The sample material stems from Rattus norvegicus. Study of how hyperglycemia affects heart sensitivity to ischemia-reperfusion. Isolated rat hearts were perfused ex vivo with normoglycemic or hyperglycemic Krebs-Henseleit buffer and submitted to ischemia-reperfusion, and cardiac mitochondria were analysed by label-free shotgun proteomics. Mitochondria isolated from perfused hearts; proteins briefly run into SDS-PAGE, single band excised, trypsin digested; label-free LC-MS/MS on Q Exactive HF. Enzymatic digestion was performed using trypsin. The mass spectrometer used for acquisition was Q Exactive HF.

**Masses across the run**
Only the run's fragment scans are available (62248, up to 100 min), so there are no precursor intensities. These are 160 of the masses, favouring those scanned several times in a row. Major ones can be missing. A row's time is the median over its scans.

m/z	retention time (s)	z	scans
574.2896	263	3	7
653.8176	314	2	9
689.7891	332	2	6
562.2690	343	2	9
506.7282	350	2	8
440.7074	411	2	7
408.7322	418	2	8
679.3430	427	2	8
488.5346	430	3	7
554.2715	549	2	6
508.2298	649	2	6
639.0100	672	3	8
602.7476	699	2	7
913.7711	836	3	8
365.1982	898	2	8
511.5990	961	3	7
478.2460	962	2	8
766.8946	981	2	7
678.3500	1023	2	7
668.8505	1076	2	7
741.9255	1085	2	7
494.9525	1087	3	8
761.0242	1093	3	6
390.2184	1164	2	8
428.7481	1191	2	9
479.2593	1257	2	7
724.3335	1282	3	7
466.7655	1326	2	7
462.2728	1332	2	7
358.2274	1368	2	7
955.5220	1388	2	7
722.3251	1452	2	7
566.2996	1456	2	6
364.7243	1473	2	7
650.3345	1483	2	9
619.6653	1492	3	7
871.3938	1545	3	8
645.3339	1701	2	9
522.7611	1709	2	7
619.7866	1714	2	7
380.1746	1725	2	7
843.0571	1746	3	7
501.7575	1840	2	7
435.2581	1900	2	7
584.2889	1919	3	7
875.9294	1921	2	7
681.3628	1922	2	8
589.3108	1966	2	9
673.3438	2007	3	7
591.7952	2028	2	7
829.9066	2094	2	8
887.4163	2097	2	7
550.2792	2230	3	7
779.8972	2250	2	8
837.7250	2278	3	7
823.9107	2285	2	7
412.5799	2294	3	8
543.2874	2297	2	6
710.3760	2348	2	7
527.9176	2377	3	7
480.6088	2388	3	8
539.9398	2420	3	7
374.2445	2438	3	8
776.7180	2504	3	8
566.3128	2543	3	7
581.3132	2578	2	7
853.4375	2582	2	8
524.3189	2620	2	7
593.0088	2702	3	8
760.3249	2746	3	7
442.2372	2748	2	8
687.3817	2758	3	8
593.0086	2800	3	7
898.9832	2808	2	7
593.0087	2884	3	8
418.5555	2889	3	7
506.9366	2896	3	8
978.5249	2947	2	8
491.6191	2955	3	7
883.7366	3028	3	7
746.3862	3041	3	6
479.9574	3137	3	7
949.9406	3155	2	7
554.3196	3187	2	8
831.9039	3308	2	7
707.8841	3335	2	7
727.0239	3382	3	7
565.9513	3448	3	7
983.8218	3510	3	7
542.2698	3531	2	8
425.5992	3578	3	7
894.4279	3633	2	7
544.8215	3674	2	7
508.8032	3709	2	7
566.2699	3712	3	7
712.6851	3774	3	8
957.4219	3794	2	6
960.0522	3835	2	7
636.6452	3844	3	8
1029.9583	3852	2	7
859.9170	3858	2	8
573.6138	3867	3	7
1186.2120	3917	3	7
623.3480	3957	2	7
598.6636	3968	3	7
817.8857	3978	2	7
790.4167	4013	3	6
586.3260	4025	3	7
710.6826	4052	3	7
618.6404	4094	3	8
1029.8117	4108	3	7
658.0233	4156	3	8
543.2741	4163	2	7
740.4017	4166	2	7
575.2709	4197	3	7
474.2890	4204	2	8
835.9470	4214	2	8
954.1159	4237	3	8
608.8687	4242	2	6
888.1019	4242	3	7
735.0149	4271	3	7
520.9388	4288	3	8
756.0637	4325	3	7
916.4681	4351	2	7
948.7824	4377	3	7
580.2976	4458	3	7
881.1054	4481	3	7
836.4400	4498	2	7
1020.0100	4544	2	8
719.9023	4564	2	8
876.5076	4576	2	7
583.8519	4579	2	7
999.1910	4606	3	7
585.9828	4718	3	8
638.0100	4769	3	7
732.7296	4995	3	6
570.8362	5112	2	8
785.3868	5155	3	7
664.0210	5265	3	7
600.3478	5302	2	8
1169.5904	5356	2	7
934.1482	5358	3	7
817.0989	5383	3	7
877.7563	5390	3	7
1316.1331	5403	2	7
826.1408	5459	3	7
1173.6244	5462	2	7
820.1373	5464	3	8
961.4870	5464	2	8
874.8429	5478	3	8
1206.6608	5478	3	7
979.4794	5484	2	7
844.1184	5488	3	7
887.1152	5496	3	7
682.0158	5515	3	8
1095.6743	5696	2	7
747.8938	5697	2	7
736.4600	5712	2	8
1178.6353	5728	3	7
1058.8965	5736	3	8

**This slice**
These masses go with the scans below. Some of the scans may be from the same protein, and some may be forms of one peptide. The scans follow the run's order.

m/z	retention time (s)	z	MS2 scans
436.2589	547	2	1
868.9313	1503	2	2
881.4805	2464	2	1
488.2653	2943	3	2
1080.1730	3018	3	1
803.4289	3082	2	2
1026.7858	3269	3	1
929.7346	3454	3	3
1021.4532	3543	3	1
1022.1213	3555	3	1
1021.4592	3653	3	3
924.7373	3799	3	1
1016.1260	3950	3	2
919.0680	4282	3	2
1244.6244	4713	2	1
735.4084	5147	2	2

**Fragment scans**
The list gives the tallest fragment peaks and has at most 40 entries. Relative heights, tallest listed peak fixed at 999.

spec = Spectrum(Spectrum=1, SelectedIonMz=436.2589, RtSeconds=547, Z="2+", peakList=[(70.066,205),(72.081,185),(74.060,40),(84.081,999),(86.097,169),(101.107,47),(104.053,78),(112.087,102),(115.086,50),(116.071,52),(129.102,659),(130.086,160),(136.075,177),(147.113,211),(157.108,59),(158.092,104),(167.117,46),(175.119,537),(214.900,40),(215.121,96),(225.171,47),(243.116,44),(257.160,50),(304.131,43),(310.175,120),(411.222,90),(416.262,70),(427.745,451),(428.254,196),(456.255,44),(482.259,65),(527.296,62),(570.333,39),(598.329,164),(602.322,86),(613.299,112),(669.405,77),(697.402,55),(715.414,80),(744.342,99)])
Match: RLGEAAVR
Certainty: very high, 99%
Fragment assignments:
175.12,y1+
427.75,p-NH3++
72.08,Imm-V
86.10,Imm-L/I
598.33,b6+
158.09,y1-NH3+
112.09,Imm-R-NH3
602.32,y6+
715.41,y7+
669.41,a7+
416.26,y4+
527.30,b5+
157.11,y1-H2O+
697.40,b7+
257.16,y2-NH3+
456.26,b4+
570.33,a6+

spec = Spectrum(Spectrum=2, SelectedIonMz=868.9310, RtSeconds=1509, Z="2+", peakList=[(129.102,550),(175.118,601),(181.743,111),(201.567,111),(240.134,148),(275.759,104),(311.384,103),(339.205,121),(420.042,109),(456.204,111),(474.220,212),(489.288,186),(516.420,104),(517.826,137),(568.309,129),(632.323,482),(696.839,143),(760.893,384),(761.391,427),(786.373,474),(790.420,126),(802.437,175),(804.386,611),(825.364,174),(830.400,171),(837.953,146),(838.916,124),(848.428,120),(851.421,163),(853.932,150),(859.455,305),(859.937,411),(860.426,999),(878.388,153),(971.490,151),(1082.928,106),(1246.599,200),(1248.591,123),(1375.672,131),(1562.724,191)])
Match: SEKEFQEQLESARR
Certainty: high, 90%
Fragment assignments:
860.43,p-NH3++
175.12,y1+
632.32,y10++
761.39,y12++ M+1
859.94,p-H2O++
760.89,y12++
474.22,b4+
1246.60,y10-NH3+
1562.72,b13+
489.29,y4+
878.39,b7+
971.49,y8-NH3+
696.84,y11++
1375.67,y11-NH3+
1248.59,b10+
456.20,b4-H2O+

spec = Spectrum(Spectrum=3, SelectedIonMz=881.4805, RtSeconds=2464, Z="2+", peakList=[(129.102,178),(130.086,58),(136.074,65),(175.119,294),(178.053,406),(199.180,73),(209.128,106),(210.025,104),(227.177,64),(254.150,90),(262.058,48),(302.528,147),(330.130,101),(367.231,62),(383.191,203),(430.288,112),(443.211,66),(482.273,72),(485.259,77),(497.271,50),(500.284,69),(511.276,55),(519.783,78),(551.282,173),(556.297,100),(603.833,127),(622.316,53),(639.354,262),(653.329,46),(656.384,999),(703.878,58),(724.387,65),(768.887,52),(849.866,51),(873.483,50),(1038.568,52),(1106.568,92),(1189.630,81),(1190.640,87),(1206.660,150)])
Match: IIEEAPAPGIDPEVRR
Certainty: very high, 99%
Fragment assignments:
656.38,y5+
175.12,y1+
639.35,y12++
383.19,internal-PGID
551.28,internal-PAPGID
1206.66,y11+
603.83,y11++
430.29,y3+
330.13,internal-EEA
556.30,b5+
1106.57,b11+
1190.64,y11-NH3+ M+1
1189.63,y11-NH3+
519.78,y9++
485.26,b4+
199.18,a2+
482.27,internal-PEVR
443.21,internal-IEEA
724.39,b7+
227.18,b2+
703.88,y13++
511.28,y9-NH3++
1038.57,y9+

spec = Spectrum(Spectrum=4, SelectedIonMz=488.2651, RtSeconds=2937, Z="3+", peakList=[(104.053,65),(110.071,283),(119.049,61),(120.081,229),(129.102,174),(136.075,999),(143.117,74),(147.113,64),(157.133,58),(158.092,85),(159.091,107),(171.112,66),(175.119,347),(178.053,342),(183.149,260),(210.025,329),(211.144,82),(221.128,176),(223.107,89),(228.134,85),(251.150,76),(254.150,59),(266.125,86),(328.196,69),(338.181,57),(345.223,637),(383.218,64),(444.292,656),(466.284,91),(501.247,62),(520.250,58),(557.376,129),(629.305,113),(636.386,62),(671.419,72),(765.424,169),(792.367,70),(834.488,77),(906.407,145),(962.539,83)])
Match: YSLHQYNIVGLR
Certainty: very high, 99%
Fragment assignments:
136.08,Imm-Y
444.29,y4+
345.22,y3+
175.12,y1+
110.07,Imm-H
906.41,b7+
557.38,y5+
629.31,b5+
223.11,a2+
266.13,internal-HQ
228.13,internal-NI
158.09,y1-NH3+
962.54,y8+
834.49,y7+
251.15,internal-LH
143.12,internal-GL-CO
671.42,y6+
792.37,b6+
328.20,y3-NH3+
171.11,internal-GL
501.25,b4+
338.18,internal-SLH

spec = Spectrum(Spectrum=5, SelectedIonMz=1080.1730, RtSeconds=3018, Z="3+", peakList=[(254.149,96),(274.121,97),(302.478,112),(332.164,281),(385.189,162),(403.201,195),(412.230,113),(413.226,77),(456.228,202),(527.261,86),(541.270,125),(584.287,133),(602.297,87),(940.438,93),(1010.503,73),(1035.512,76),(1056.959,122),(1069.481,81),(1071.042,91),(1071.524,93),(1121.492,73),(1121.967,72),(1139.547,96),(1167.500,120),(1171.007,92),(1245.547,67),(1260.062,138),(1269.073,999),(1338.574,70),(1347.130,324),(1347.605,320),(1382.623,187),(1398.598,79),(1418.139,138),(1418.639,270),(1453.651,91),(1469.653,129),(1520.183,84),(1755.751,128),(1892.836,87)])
Match: SIMAAAGVPVVEGYHGNDQSDEC[Nethylmaleimide]LKEHAGK isolated at M+1
Certainty: very high, 99%
Fragment assignments:
1269.07,y22++
1347.13,y24++
332.16,b3+
1418.64,y26++ M+1
456.23,b5-H2O+
403.20,b4+
1382.62,y25++
385.19,b4-H2O+
1260.06,y22-H2O++
1418.14,y26++
584.29,b7-H2O+
1469.65,y12+
1755.75,y15+
541.27,y5+
1056.96,y18++
412.23,y4+
274.12,internal-MAA
1139.55,y9+
254.15,internal-GVP
940.44,b19-NH3++
1171.01,y20++
1453.65,y27++
602.30,b7+
1892.84,y16+
527.26,b6-H2O+
1010.50,y8+
1121.49,y19++

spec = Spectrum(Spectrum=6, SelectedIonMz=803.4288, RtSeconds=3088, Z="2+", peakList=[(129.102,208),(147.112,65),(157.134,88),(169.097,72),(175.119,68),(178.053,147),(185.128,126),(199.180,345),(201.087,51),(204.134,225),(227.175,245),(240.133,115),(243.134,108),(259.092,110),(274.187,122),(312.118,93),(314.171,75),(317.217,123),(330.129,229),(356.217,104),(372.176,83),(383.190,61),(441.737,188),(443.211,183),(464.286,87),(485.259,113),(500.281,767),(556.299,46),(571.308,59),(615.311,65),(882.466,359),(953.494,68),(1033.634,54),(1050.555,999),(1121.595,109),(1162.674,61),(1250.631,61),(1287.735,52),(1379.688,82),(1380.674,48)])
Compared with scan 3, this peptide measures about 156.10 Da lighter. The peaks in common include that scan's b2+, b4+, b5+ and y1+. Moved by the same mass, divided by the ion's charge: that scan's y3+ to 274.19 (y2+ here), y5+ to 500.28 (y4+ here), y9+ to 882.47 (y8+ here), y9++ to 441.74 (y8++ here), y11+ to 1050.56 (y10+ here).
Match: IIEEAPAPGIDPEVR
Certainty: very high, 99%
Fragment assignments:
1050.56,y10+
500.28,y4+
882.47,y8+
199.18,a2+
227.18,b2+
330.13,internal-EEA
441.74,y8++
443.21,internal-IEEA
274.19,y2+
240.13,internal-APA
485.26,b4+
259.09,internal-EE
1121.60,y11+
243.13,internal-IE
356.22,b3+
312.12,internal-EEA-H2O
372.18,internal-IEE
1379.69,y13+
169.10,internal-AP
175.12,y1+
953.49,y9+
615.31,y5+
383.19,internal-PGID
1250.63,y12+
201.09,internal-EA
556.30,b5+
Likely also present: LAEKEKVDLLFLGK (2+, m/z 801.98): y1+ 147.11, b2+ 185.13, y2+ 204.13, b3+ 314.17, y3+ 317.22, y4+ 464.29, b5+ 571.31

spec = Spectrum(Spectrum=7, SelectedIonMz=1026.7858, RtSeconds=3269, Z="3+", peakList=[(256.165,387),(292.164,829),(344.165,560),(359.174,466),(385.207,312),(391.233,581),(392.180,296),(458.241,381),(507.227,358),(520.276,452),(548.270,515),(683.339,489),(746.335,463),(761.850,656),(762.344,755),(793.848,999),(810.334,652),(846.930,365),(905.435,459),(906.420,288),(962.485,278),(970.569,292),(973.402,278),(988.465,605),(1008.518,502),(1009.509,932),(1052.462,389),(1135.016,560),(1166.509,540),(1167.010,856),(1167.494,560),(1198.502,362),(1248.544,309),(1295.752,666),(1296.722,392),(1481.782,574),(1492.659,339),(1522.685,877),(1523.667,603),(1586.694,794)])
Match: YKVEYPVM[Oxidation]YSTDPENGHM[Oxidation]FNC[Nethylmaleimide]IQR
Certainty: high, 90%
Fragment assignments:
793.85,y12++
1522.69,y12-CH4SO+
1167.01,y19-CH4SO++ M+1
292.16,b2+
1586.69,y12+
761.85,y12-CH4SO++
988.47,y7-CH4SO+
391.23,b3+
344.17,internal-PVM[Oxidation]
1166.51,y19-CH4SO++
683.34,b5+
905.44,y6+
520.28,b4+
1052.46,y7+
1198.50,y19++
507.23,internal-YPVM[Oxidation]
1492.66,b12+
392.18,internal-VEY

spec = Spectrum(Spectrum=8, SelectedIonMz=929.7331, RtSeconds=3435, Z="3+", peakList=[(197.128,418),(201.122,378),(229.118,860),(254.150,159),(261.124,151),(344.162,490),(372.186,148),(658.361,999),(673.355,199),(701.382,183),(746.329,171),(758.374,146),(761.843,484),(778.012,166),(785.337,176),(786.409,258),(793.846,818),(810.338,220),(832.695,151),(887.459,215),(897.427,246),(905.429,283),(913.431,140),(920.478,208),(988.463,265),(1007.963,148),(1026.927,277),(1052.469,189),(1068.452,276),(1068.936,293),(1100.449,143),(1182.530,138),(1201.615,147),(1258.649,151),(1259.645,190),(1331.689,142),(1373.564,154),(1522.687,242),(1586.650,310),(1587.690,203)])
Against scan 7, the neutral mass is about 291.16 Da lighter. Recurring here: that scan's y6+, y7+ and y12++. Moved by the same mass: that scan's b4+ to 229.12 (b2+ here).
Match: VEYPVM[Oxidation]YSTDPENGHM[Oxidation]FNC[Nethylmaleimide]IQR
Certainty: high, 90%
Fragment assignments:
229.12,b2+
793.85,y12++
344.16,internal-PVM[Oxidation]
761.84,y12-CH4SO++
201.12,a2+
905.43,y6+
1026.93,y16++
1068.45,y17-CH4SO++
988.46,y7-CH4SO+
1522.69,y12-CH4SO+
1052.47,y7+
785.34,y12-NH3++
758.37,y5+
1100.45,y17++

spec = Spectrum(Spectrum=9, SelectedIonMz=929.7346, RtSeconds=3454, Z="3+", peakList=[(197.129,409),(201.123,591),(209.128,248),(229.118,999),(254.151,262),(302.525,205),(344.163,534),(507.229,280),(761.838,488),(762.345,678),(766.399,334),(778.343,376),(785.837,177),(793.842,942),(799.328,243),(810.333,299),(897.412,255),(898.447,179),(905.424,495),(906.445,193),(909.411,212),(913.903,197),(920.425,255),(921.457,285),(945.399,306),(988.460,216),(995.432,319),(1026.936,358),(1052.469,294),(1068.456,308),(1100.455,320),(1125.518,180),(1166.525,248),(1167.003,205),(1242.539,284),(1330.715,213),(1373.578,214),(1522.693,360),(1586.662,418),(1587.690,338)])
The same precursor as scan 8 and at about the same time. Recurring here: that scan's b2+, y6+, y7+, y12++, y16++ and y17++.
Match: VEYPVM[Oxidation]YSTDPENGHM[Oxidation]FNC[Nethylmaleimide]IQR
Certainty: high, 90%
Fragment assignments:
229.12,b2+
793.84,y12++
201.12,a2+
344.16,internal-PVM[Oxidation]
905.42,y6+
1586.66,y12+
1522.69,y12-CH4SO+
1026.94,y16++
1100.46,y17++
1068.46,b9-H2O+
945.40,y15++
1052.47,y7+
507.23,internal-YPVM[Oxidation]
988.46,y7-CH4SO+
1125.52,y8-CH4SO+

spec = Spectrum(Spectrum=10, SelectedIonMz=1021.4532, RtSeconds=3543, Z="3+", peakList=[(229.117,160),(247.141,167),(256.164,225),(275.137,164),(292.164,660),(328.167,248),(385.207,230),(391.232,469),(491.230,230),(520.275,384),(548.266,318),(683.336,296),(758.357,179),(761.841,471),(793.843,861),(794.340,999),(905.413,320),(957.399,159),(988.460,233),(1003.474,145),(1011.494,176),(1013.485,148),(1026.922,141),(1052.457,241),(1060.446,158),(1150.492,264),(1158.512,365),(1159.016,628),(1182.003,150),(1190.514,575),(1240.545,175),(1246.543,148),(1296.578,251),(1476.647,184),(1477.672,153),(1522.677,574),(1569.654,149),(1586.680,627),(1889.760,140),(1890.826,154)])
Compared with scan 7, this peptide measures about 16.00 Da lighter. The peaks in common include scan 7's b2+, b3+, b4+, b5+, y7+, y12+ and y12++. Moved by the same mass, divided by the ion's charge: scan 7's b12+ to 1476.65, y19++ to 1190.51.
Match: YKVEYPVMYSTDPENGHM[Oxidation]FNC[Nethylmaleimide]IQR
Certainty: high, 90%
Fragment assignments:
794.34,y12++ M+1
793.84,y12++
292.16,b2+
1159.02,y19-CH4SO++ M+1
1586.68,y12+
1190.51,y19++
1522.68,y12-CH4SO+
761.84,y12-CH4SO++
391.23,b3+
520.28,b4+
1158.51,y19-CH4SO++
905.41,y6+
683.34,b5+
1296.58,y10-CH4SO+
328.17,internal-PVM
1052.46,y7+
988.46,y7-CH4SO+
491.23,internal-YPVM
1476.65,b12+
758.36,y5+
275.14,b2-NH3+
229.12,internal-VE
1182.00,y19-NH3++
1569.65,y12-NH3+
1246.54,y9+
1026.92,y16++
1889.76,y15+

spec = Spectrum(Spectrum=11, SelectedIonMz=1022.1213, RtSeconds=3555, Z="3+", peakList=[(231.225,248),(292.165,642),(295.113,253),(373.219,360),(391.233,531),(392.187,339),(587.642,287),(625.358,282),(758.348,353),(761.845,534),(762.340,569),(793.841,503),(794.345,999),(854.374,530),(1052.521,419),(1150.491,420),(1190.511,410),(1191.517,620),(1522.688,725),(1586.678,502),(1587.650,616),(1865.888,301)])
Match: YKVEYPVMYSTDPENGHM[Oxidation]FNC[Nethylmaleimide]IQR isolated at M+2
Certainty: low, 60%
Other possibilities: something unlisted, low, 40%
Fragment assignments:
794.35,y12++ M+1
1522.69,y12-CH4SO+
292.17,b2+
762.34,y12-CH4SO++ M+1
761.85,y12-CH4SO++
391.23,b3+
793.84,y12++
1586.68,y12+
1190.51,y19++
373.22,b3-H2O+

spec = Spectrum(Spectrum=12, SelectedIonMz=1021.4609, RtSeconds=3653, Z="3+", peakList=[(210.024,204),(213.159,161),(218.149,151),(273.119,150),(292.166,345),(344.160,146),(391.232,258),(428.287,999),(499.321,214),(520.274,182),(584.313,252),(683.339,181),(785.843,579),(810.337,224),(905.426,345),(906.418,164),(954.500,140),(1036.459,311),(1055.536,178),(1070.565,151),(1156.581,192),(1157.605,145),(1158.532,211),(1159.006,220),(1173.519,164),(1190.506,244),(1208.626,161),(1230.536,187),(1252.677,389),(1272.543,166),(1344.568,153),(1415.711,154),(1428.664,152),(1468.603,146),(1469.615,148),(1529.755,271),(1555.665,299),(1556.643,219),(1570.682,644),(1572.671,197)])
Same precursor as scan 10, but 2 min later. A modification may sit on another residue here, which would move the fragments between the two sites. Recurring here: scan 10's b2+, b3+, b4+, b5+, y6+ and y19++.
Match: YKVEYPVM[Oxidation]YSTDPENGHMFNC[Nethylmaleimide]IQR
Certainty: high, 90%
Fragment assignments:
1570.68,y12+
785.84,y12++
905.43,y6+
292.17,b2+
1036.46,y7+
391.23,b3+
1190.51,y19++
1572.67,b13-NH3+
1230.54,y9+
520.27,b4+
683.34,b5+
1173.52,y8+
1344.57,y10+
1428.66,b12-CH4SO+
344.16,internal-PVM[Oxidation]

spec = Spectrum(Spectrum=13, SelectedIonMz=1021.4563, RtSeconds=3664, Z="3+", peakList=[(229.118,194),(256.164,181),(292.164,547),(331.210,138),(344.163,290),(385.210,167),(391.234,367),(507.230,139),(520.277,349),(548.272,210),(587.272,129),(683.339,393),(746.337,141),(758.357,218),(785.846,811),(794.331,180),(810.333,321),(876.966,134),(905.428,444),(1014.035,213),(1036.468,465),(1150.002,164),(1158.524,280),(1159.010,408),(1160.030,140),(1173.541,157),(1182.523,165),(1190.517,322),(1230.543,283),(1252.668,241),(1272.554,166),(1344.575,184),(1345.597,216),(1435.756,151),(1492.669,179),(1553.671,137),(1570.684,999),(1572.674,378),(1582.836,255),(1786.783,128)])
The same precursor as scan 10, but 2 min later. A modification may sit on another residue here, which would move the fragments between the two sites. The peaks in common include that scan's b2+, b3+, b4+, b5+, y5+, y6+ and y19++.
Match: YKVEYPVM[Oxidation]YSTDPENGHMFNC[Nethylmaleimide]IQR
Certainty: very high, 99%
Fragment assignments:
1570.68,y12+
785.85,y12++
292.16,b2+
1036.47,y7+
905.43,y6+
683.34,b5+
1572.67,b13-NH3+
391.23,b3+
520.28,b4+
1190.52,y19++
344.16,internal-PVM[Oxidation]
1230.54,y9+
758.36,y5+
229.12,internal-VE
1344.58,y10+
1492.67,b12+
1173.54,y8+
507.23,internal-YPVM[Oxidation]
1553.67,y12-NH3+
587.27,y8++
1786.78,y14+

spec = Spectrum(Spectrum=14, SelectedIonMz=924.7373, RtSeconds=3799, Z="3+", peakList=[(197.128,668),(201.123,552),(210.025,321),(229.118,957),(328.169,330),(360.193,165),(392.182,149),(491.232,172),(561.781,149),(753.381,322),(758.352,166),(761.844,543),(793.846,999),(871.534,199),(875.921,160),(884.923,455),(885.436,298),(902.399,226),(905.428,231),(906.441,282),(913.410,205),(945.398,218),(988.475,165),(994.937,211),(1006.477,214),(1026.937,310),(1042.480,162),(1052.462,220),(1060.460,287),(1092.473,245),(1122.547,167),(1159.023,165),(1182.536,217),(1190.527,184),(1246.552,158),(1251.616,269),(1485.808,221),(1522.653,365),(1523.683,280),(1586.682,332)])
Match: VEYPVMYSTDPENGHM[Oxidation]FNC[Nethylmaleimide]IQR isolated at M+1
Certainty: high, 90%
Fragment assignments:
793.85,y12++
229.12,b2+
201.12,a2+
761.84,y12-CH4SO++
1586.68,y12+
328.17,internal-PVM
1026.94,y16++
905.43,y6+
1052.46,y7+
945.40,y15++
491.23,internal-YPVM
758.35,y5+
360.19,internal-YPV
1246.55,y9+
392.18,b3+

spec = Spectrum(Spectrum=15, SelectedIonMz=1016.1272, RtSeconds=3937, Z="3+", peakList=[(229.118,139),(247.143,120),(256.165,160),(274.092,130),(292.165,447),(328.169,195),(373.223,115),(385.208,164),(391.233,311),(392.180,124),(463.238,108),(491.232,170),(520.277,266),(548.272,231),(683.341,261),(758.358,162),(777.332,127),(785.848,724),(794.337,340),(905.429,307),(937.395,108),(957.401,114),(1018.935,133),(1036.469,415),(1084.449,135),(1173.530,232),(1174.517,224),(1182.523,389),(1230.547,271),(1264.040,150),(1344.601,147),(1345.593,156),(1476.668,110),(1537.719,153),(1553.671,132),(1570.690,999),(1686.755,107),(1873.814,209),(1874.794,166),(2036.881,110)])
Relative to scan 10, the neutral mass is about 15.98 Da lighter. Shared peaks include that scan's b2+, b3+, b4+, b5+, b12+, y5+ and y6+. Moved by the same mass, divided by the ion's charge: that scan's y7+ to 1036.47, y9+ to 1230.55, y12+ to 1570.69, y12++ to 785.85, y16++ to 1018.94.
Match: YKVEYPVMYSTDPENGHMFNC[Nethylmaleimide]IQR
Certainty: very high, 99%
Fragment assignments:
1570.69,y12+
785.85,y12++
292.17,b2+
1036.47,y7+
1182.52,y19++
391.23,b3+
905.43,y6+
1230.55,y9+
520.28,b4+
683.34,b5+
1173.53,y8+
1873.81,b16+
328.17,internal-PVM
491.23,internal-YPVM
758.36,y5+
1345.59,y10+ M+1
1264.04,y20++
1344.60,y10+
229.12,internal-VE
1084.45,y17++
1018.94,y16++
1553.67,y12-NH3+
777.33,y12-NH3++
392.18,internal-VEY
373.22,b3-H2O+
1476.67,b12+
2036.88,y16+
937.40,y15++

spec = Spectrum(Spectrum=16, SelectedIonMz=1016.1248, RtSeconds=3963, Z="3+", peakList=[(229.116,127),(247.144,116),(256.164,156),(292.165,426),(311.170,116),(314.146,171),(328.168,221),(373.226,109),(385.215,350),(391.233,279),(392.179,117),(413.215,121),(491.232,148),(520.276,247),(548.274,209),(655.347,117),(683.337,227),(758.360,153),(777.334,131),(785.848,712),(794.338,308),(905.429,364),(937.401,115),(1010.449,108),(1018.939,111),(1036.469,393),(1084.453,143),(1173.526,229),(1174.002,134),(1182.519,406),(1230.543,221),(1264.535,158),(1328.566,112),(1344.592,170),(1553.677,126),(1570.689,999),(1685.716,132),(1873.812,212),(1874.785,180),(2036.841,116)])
Same precursor as scan 15 and at about the same time. Recurring here: that scan's y9+, y10+, y12+, y12++, y16+, y16++, y17++ and y19++.
Match: YKVEYPVMYSTDPENGHMFNC[Nethylmaleimide]IQR
Certainty: very high, 99%
Fragment assignments:
1570.69,y12+
785.85,y12++
292.17,b2+
1182.52,y19++
1036.47,y7+
905.43,y6+
391.23,b3+
520.28,b4+
1173.53,y8+
683.34,b5+
1230.54,y9+
328.17,internal-PVM
314.15,y4-NH3++
1344.59,y10+
758.36,y5+
491.23,internal-YPVM
1084.45,y17++
1174.00,y19-NH3++
1685.72,y13+
777.33,y12-NH3++
229.12,internal-VE
392.18,internal-VEY
655.35,a5+
2036.84,y16+
1328.57,y21++
1018.94,y16++
373.23,b3-H2O+
1010.45,p-NH3+++

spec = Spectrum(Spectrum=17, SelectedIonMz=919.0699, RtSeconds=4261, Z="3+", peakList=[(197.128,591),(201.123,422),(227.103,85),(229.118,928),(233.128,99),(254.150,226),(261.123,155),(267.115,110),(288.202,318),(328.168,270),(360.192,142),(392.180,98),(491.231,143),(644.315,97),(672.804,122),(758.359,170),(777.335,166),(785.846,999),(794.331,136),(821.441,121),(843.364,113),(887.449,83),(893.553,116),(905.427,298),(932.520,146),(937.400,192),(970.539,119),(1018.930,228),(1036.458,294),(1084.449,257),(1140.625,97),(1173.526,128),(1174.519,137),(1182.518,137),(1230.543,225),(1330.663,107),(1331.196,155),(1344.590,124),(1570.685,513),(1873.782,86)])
Compared with scan 8, this peptide measures about 31.99 Da lighter. Shared peaks include scan 8's b2+, y5+ and y6+. Moved by the same mass, divided by the ion's charge: scan 8's y17++ to 1084.45.
Match: VEYPVMYSTDPENGHMFNC[Nethylmaleimide]IQR
Certainty: very high, 99%
Fragment assignments:
785.85,y12++
229.12,b2+
197.13,internal-PV
1570.69,y12+
201.12,a2+
905.43,y6+
1036.46,y7+
328.17,internal-PVM
1084.45,y17++
1018.93,y16++
1230.54,y9+
937.40,y15++
758.36,y5+
777.34,y12-NH3++
261.12,internal-YP
491.23,internal-YPVM
360.19,internal-YPV
1174.52,y8+ M+1
1182.52,y19++
1173.53,y8+
1344.59,y10+
672.80,y10++
843.36,y13++
233.13,internal-YP-CO
392.18,b3+
644.32,y4+
1873.78,y15+
227.10,internal-PE

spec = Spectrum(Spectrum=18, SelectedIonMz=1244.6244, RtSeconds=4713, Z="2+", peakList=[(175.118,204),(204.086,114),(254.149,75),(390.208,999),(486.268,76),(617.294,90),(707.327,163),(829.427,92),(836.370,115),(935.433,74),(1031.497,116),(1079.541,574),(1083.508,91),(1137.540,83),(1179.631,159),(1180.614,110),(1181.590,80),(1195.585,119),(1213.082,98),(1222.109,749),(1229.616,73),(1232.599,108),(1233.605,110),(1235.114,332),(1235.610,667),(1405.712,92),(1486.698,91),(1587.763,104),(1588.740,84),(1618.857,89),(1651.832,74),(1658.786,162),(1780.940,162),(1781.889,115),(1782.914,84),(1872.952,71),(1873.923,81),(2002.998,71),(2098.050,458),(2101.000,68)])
Match: TLDRETIATYQLFVETTDASGR isolated at M+1
Certainty: very high, 99%
Fragment assignments:
390.21,y4+
1235.61,p-NH3++
1079.54,y19++
2098.05,b18+
1235.11,p-H2O++
175.12,y1+
707.33,y7+
1658.79,y15+
1780.94,b15+
1195.59,y11+
836.37,y8+
1587.76,y14+
829.43,b7+
1405.71,b12+
1486.70,y13+
486.27,b4+
935.43,y9+
1872.95,y17+

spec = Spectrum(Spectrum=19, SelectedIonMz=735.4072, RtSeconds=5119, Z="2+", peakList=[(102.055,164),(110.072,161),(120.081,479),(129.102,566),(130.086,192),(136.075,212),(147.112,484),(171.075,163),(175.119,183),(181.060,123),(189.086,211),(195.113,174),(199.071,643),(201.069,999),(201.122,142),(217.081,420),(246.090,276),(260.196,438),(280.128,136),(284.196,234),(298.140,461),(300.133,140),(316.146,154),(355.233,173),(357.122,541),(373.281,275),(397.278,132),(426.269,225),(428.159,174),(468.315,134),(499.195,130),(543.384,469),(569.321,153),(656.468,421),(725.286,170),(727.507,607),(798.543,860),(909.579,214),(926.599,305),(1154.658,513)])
Match: ESVC[Nethylmaleimide]QAALGLILK
Certainty: very high, 99%
Fragment assignments:
798.54,y8+
199.07,b2-H2O+
727.51,y7+
129.10,y1-H2O+
357.12,internal-C[Nethylmaleimide]Q
1154.66,y10+
147.11,y1+
543.38,y5+
298.14,b3-H2O+
260.20,y2+
656.47,y6+
217.08,b2+
926.60,y9+
373.28,y3+
284.20,internal-LGL
909.58,y9-NH3+
189.09,a2+
130.09,y1-NH3+
428.16,internal-C[Nethylmaleimide]QA
355.23,internal-ALGL
725.29,b6-H2O+
102.06,a1+
316.15,b3+
569.32,y10-NH3++
397.28,internal-LGLI
499.20,internal-C[Nethylmaleimide]QAA

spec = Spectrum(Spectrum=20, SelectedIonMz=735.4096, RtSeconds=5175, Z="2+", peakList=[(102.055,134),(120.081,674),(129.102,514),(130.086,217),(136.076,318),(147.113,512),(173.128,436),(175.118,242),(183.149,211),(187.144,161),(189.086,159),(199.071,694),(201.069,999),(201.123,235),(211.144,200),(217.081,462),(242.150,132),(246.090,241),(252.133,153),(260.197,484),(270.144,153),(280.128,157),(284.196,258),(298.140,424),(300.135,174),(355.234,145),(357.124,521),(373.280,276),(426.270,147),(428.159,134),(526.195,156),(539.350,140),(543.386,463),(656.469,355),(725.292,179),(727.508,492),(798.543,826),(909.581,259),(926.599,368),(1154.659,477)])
The same precursor as scan 19. Shared peaks include that scan's y2+, y3+, y5+, y6+, y7+, y8+, y9+ and y10+.
Match: ESVC[Nethylmaleimide]QAALGLILK
Certainty: high, 90%
Fragment assignments:
798.54,y8+
199.07,b2-H2O+
357.12,internal-C[Nethylmaleimide]Q
129.10,y1-H2O+
147.11,y1+
727.51,y7+
260.20,y2+
1154.66,y10+
543.39,y5+
217.08,b2+
298.14,b3-H2O+
926.60,y9+
656.47,y6+
373.28,y3+
909.58,y9-NH3+
284.20,internal-LGL
130.09,y1-NH3+
725.29,b6-H2O+
189.09,a2+
526.20,b4-H2O+
355.23,internal-ALGL
102.06,a1+
428.16,internal-C[Nethylmaleimide]QA
242.15,internal-ALG

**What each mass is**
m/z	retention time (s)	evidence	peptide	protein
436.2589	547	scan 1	RLGEAAVR	Mccc1
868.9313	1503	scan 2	SEKEFQEQLESARR	Mccc1
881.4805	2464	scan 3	IIEEAPAPGIDPEVRR	Mccc1
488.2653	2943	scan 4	YSLHQYNIVGLR	Mccc1
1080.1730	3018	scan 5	SIMAAAGVPVVEGYHGNDQSDEC[Nethylmaleimide]LKEHAGK isolated at M+1	Mccc1
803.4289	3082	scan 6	IIEEAPAPGIDPEVR	Mccc1
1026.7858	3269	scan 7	YKVEYPVM[Oxidation]YSTDPENGHM[Oxidation]FNC[Nethylmaleimide]IQR	Mgst3
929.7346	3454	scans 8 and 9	VEYPVM[Oxidation]YSTDPENGHM[Oxidation]FNC[Nethylmaleimide]IQR	Mgst3
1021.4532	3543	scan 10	YKVEYPVMYSTDPENGHM[Oxidation]FNC[Nethylmaleimide]IQR	Mgst3
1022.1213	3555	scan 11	YKVEYPVMYSTDPENGHM[Oxidation]FNC[Nethylmaleimide]IQR isolated at M+2 (uncertain)	Mgst3, if the peptide is right
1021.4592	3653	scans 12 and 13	YKVEYPVM[Oxidation]YSTDPENGHMFNC[Nethylmaleimide]IQR	Mgst3
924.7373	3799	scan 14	VEYPVMYSTDPENGHM[Oxidation]FNC[Nethylmaleimide]IQR isolated at M+1	Mgst3
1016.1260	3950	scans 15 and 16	YKVEYPVMYSTDPENGHMFNC[Nethylmaleimide]IQR	Mgst3
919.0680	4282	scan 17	VEYPVMYSTDPENGHMFNC[Nethylmaleimide]IQR	Mgst3
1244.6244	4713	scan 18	TLDRETIATYQLFVETTDASGR isolated at M+1	Cdh13
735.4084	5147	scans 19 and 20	ESVC[Nethylmaleimide]QAALGLILK	Mccc1

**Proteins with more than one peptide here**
- Scans 1, 2, 3, 4, 5, 6, 19 and 20: 7 peptides of Methylcrotonoyl-CoA carboxylase subunit alpha, mitochondrial (Mccc1, Q5I0C3). These scans cover residues 164-193, 216-229, 281-304, 449-460 and 502-514 of its 715 residues.
- Scans 7, 8, 9, 10, 12, 13, 14, 15, 16 and 17: 2 peptides of Microsomal glutathione S-transferase 3 (Mgst3, D4ADS4). These scans cover residues 105-128 of its 221 residues. Scan 11 may belong here too.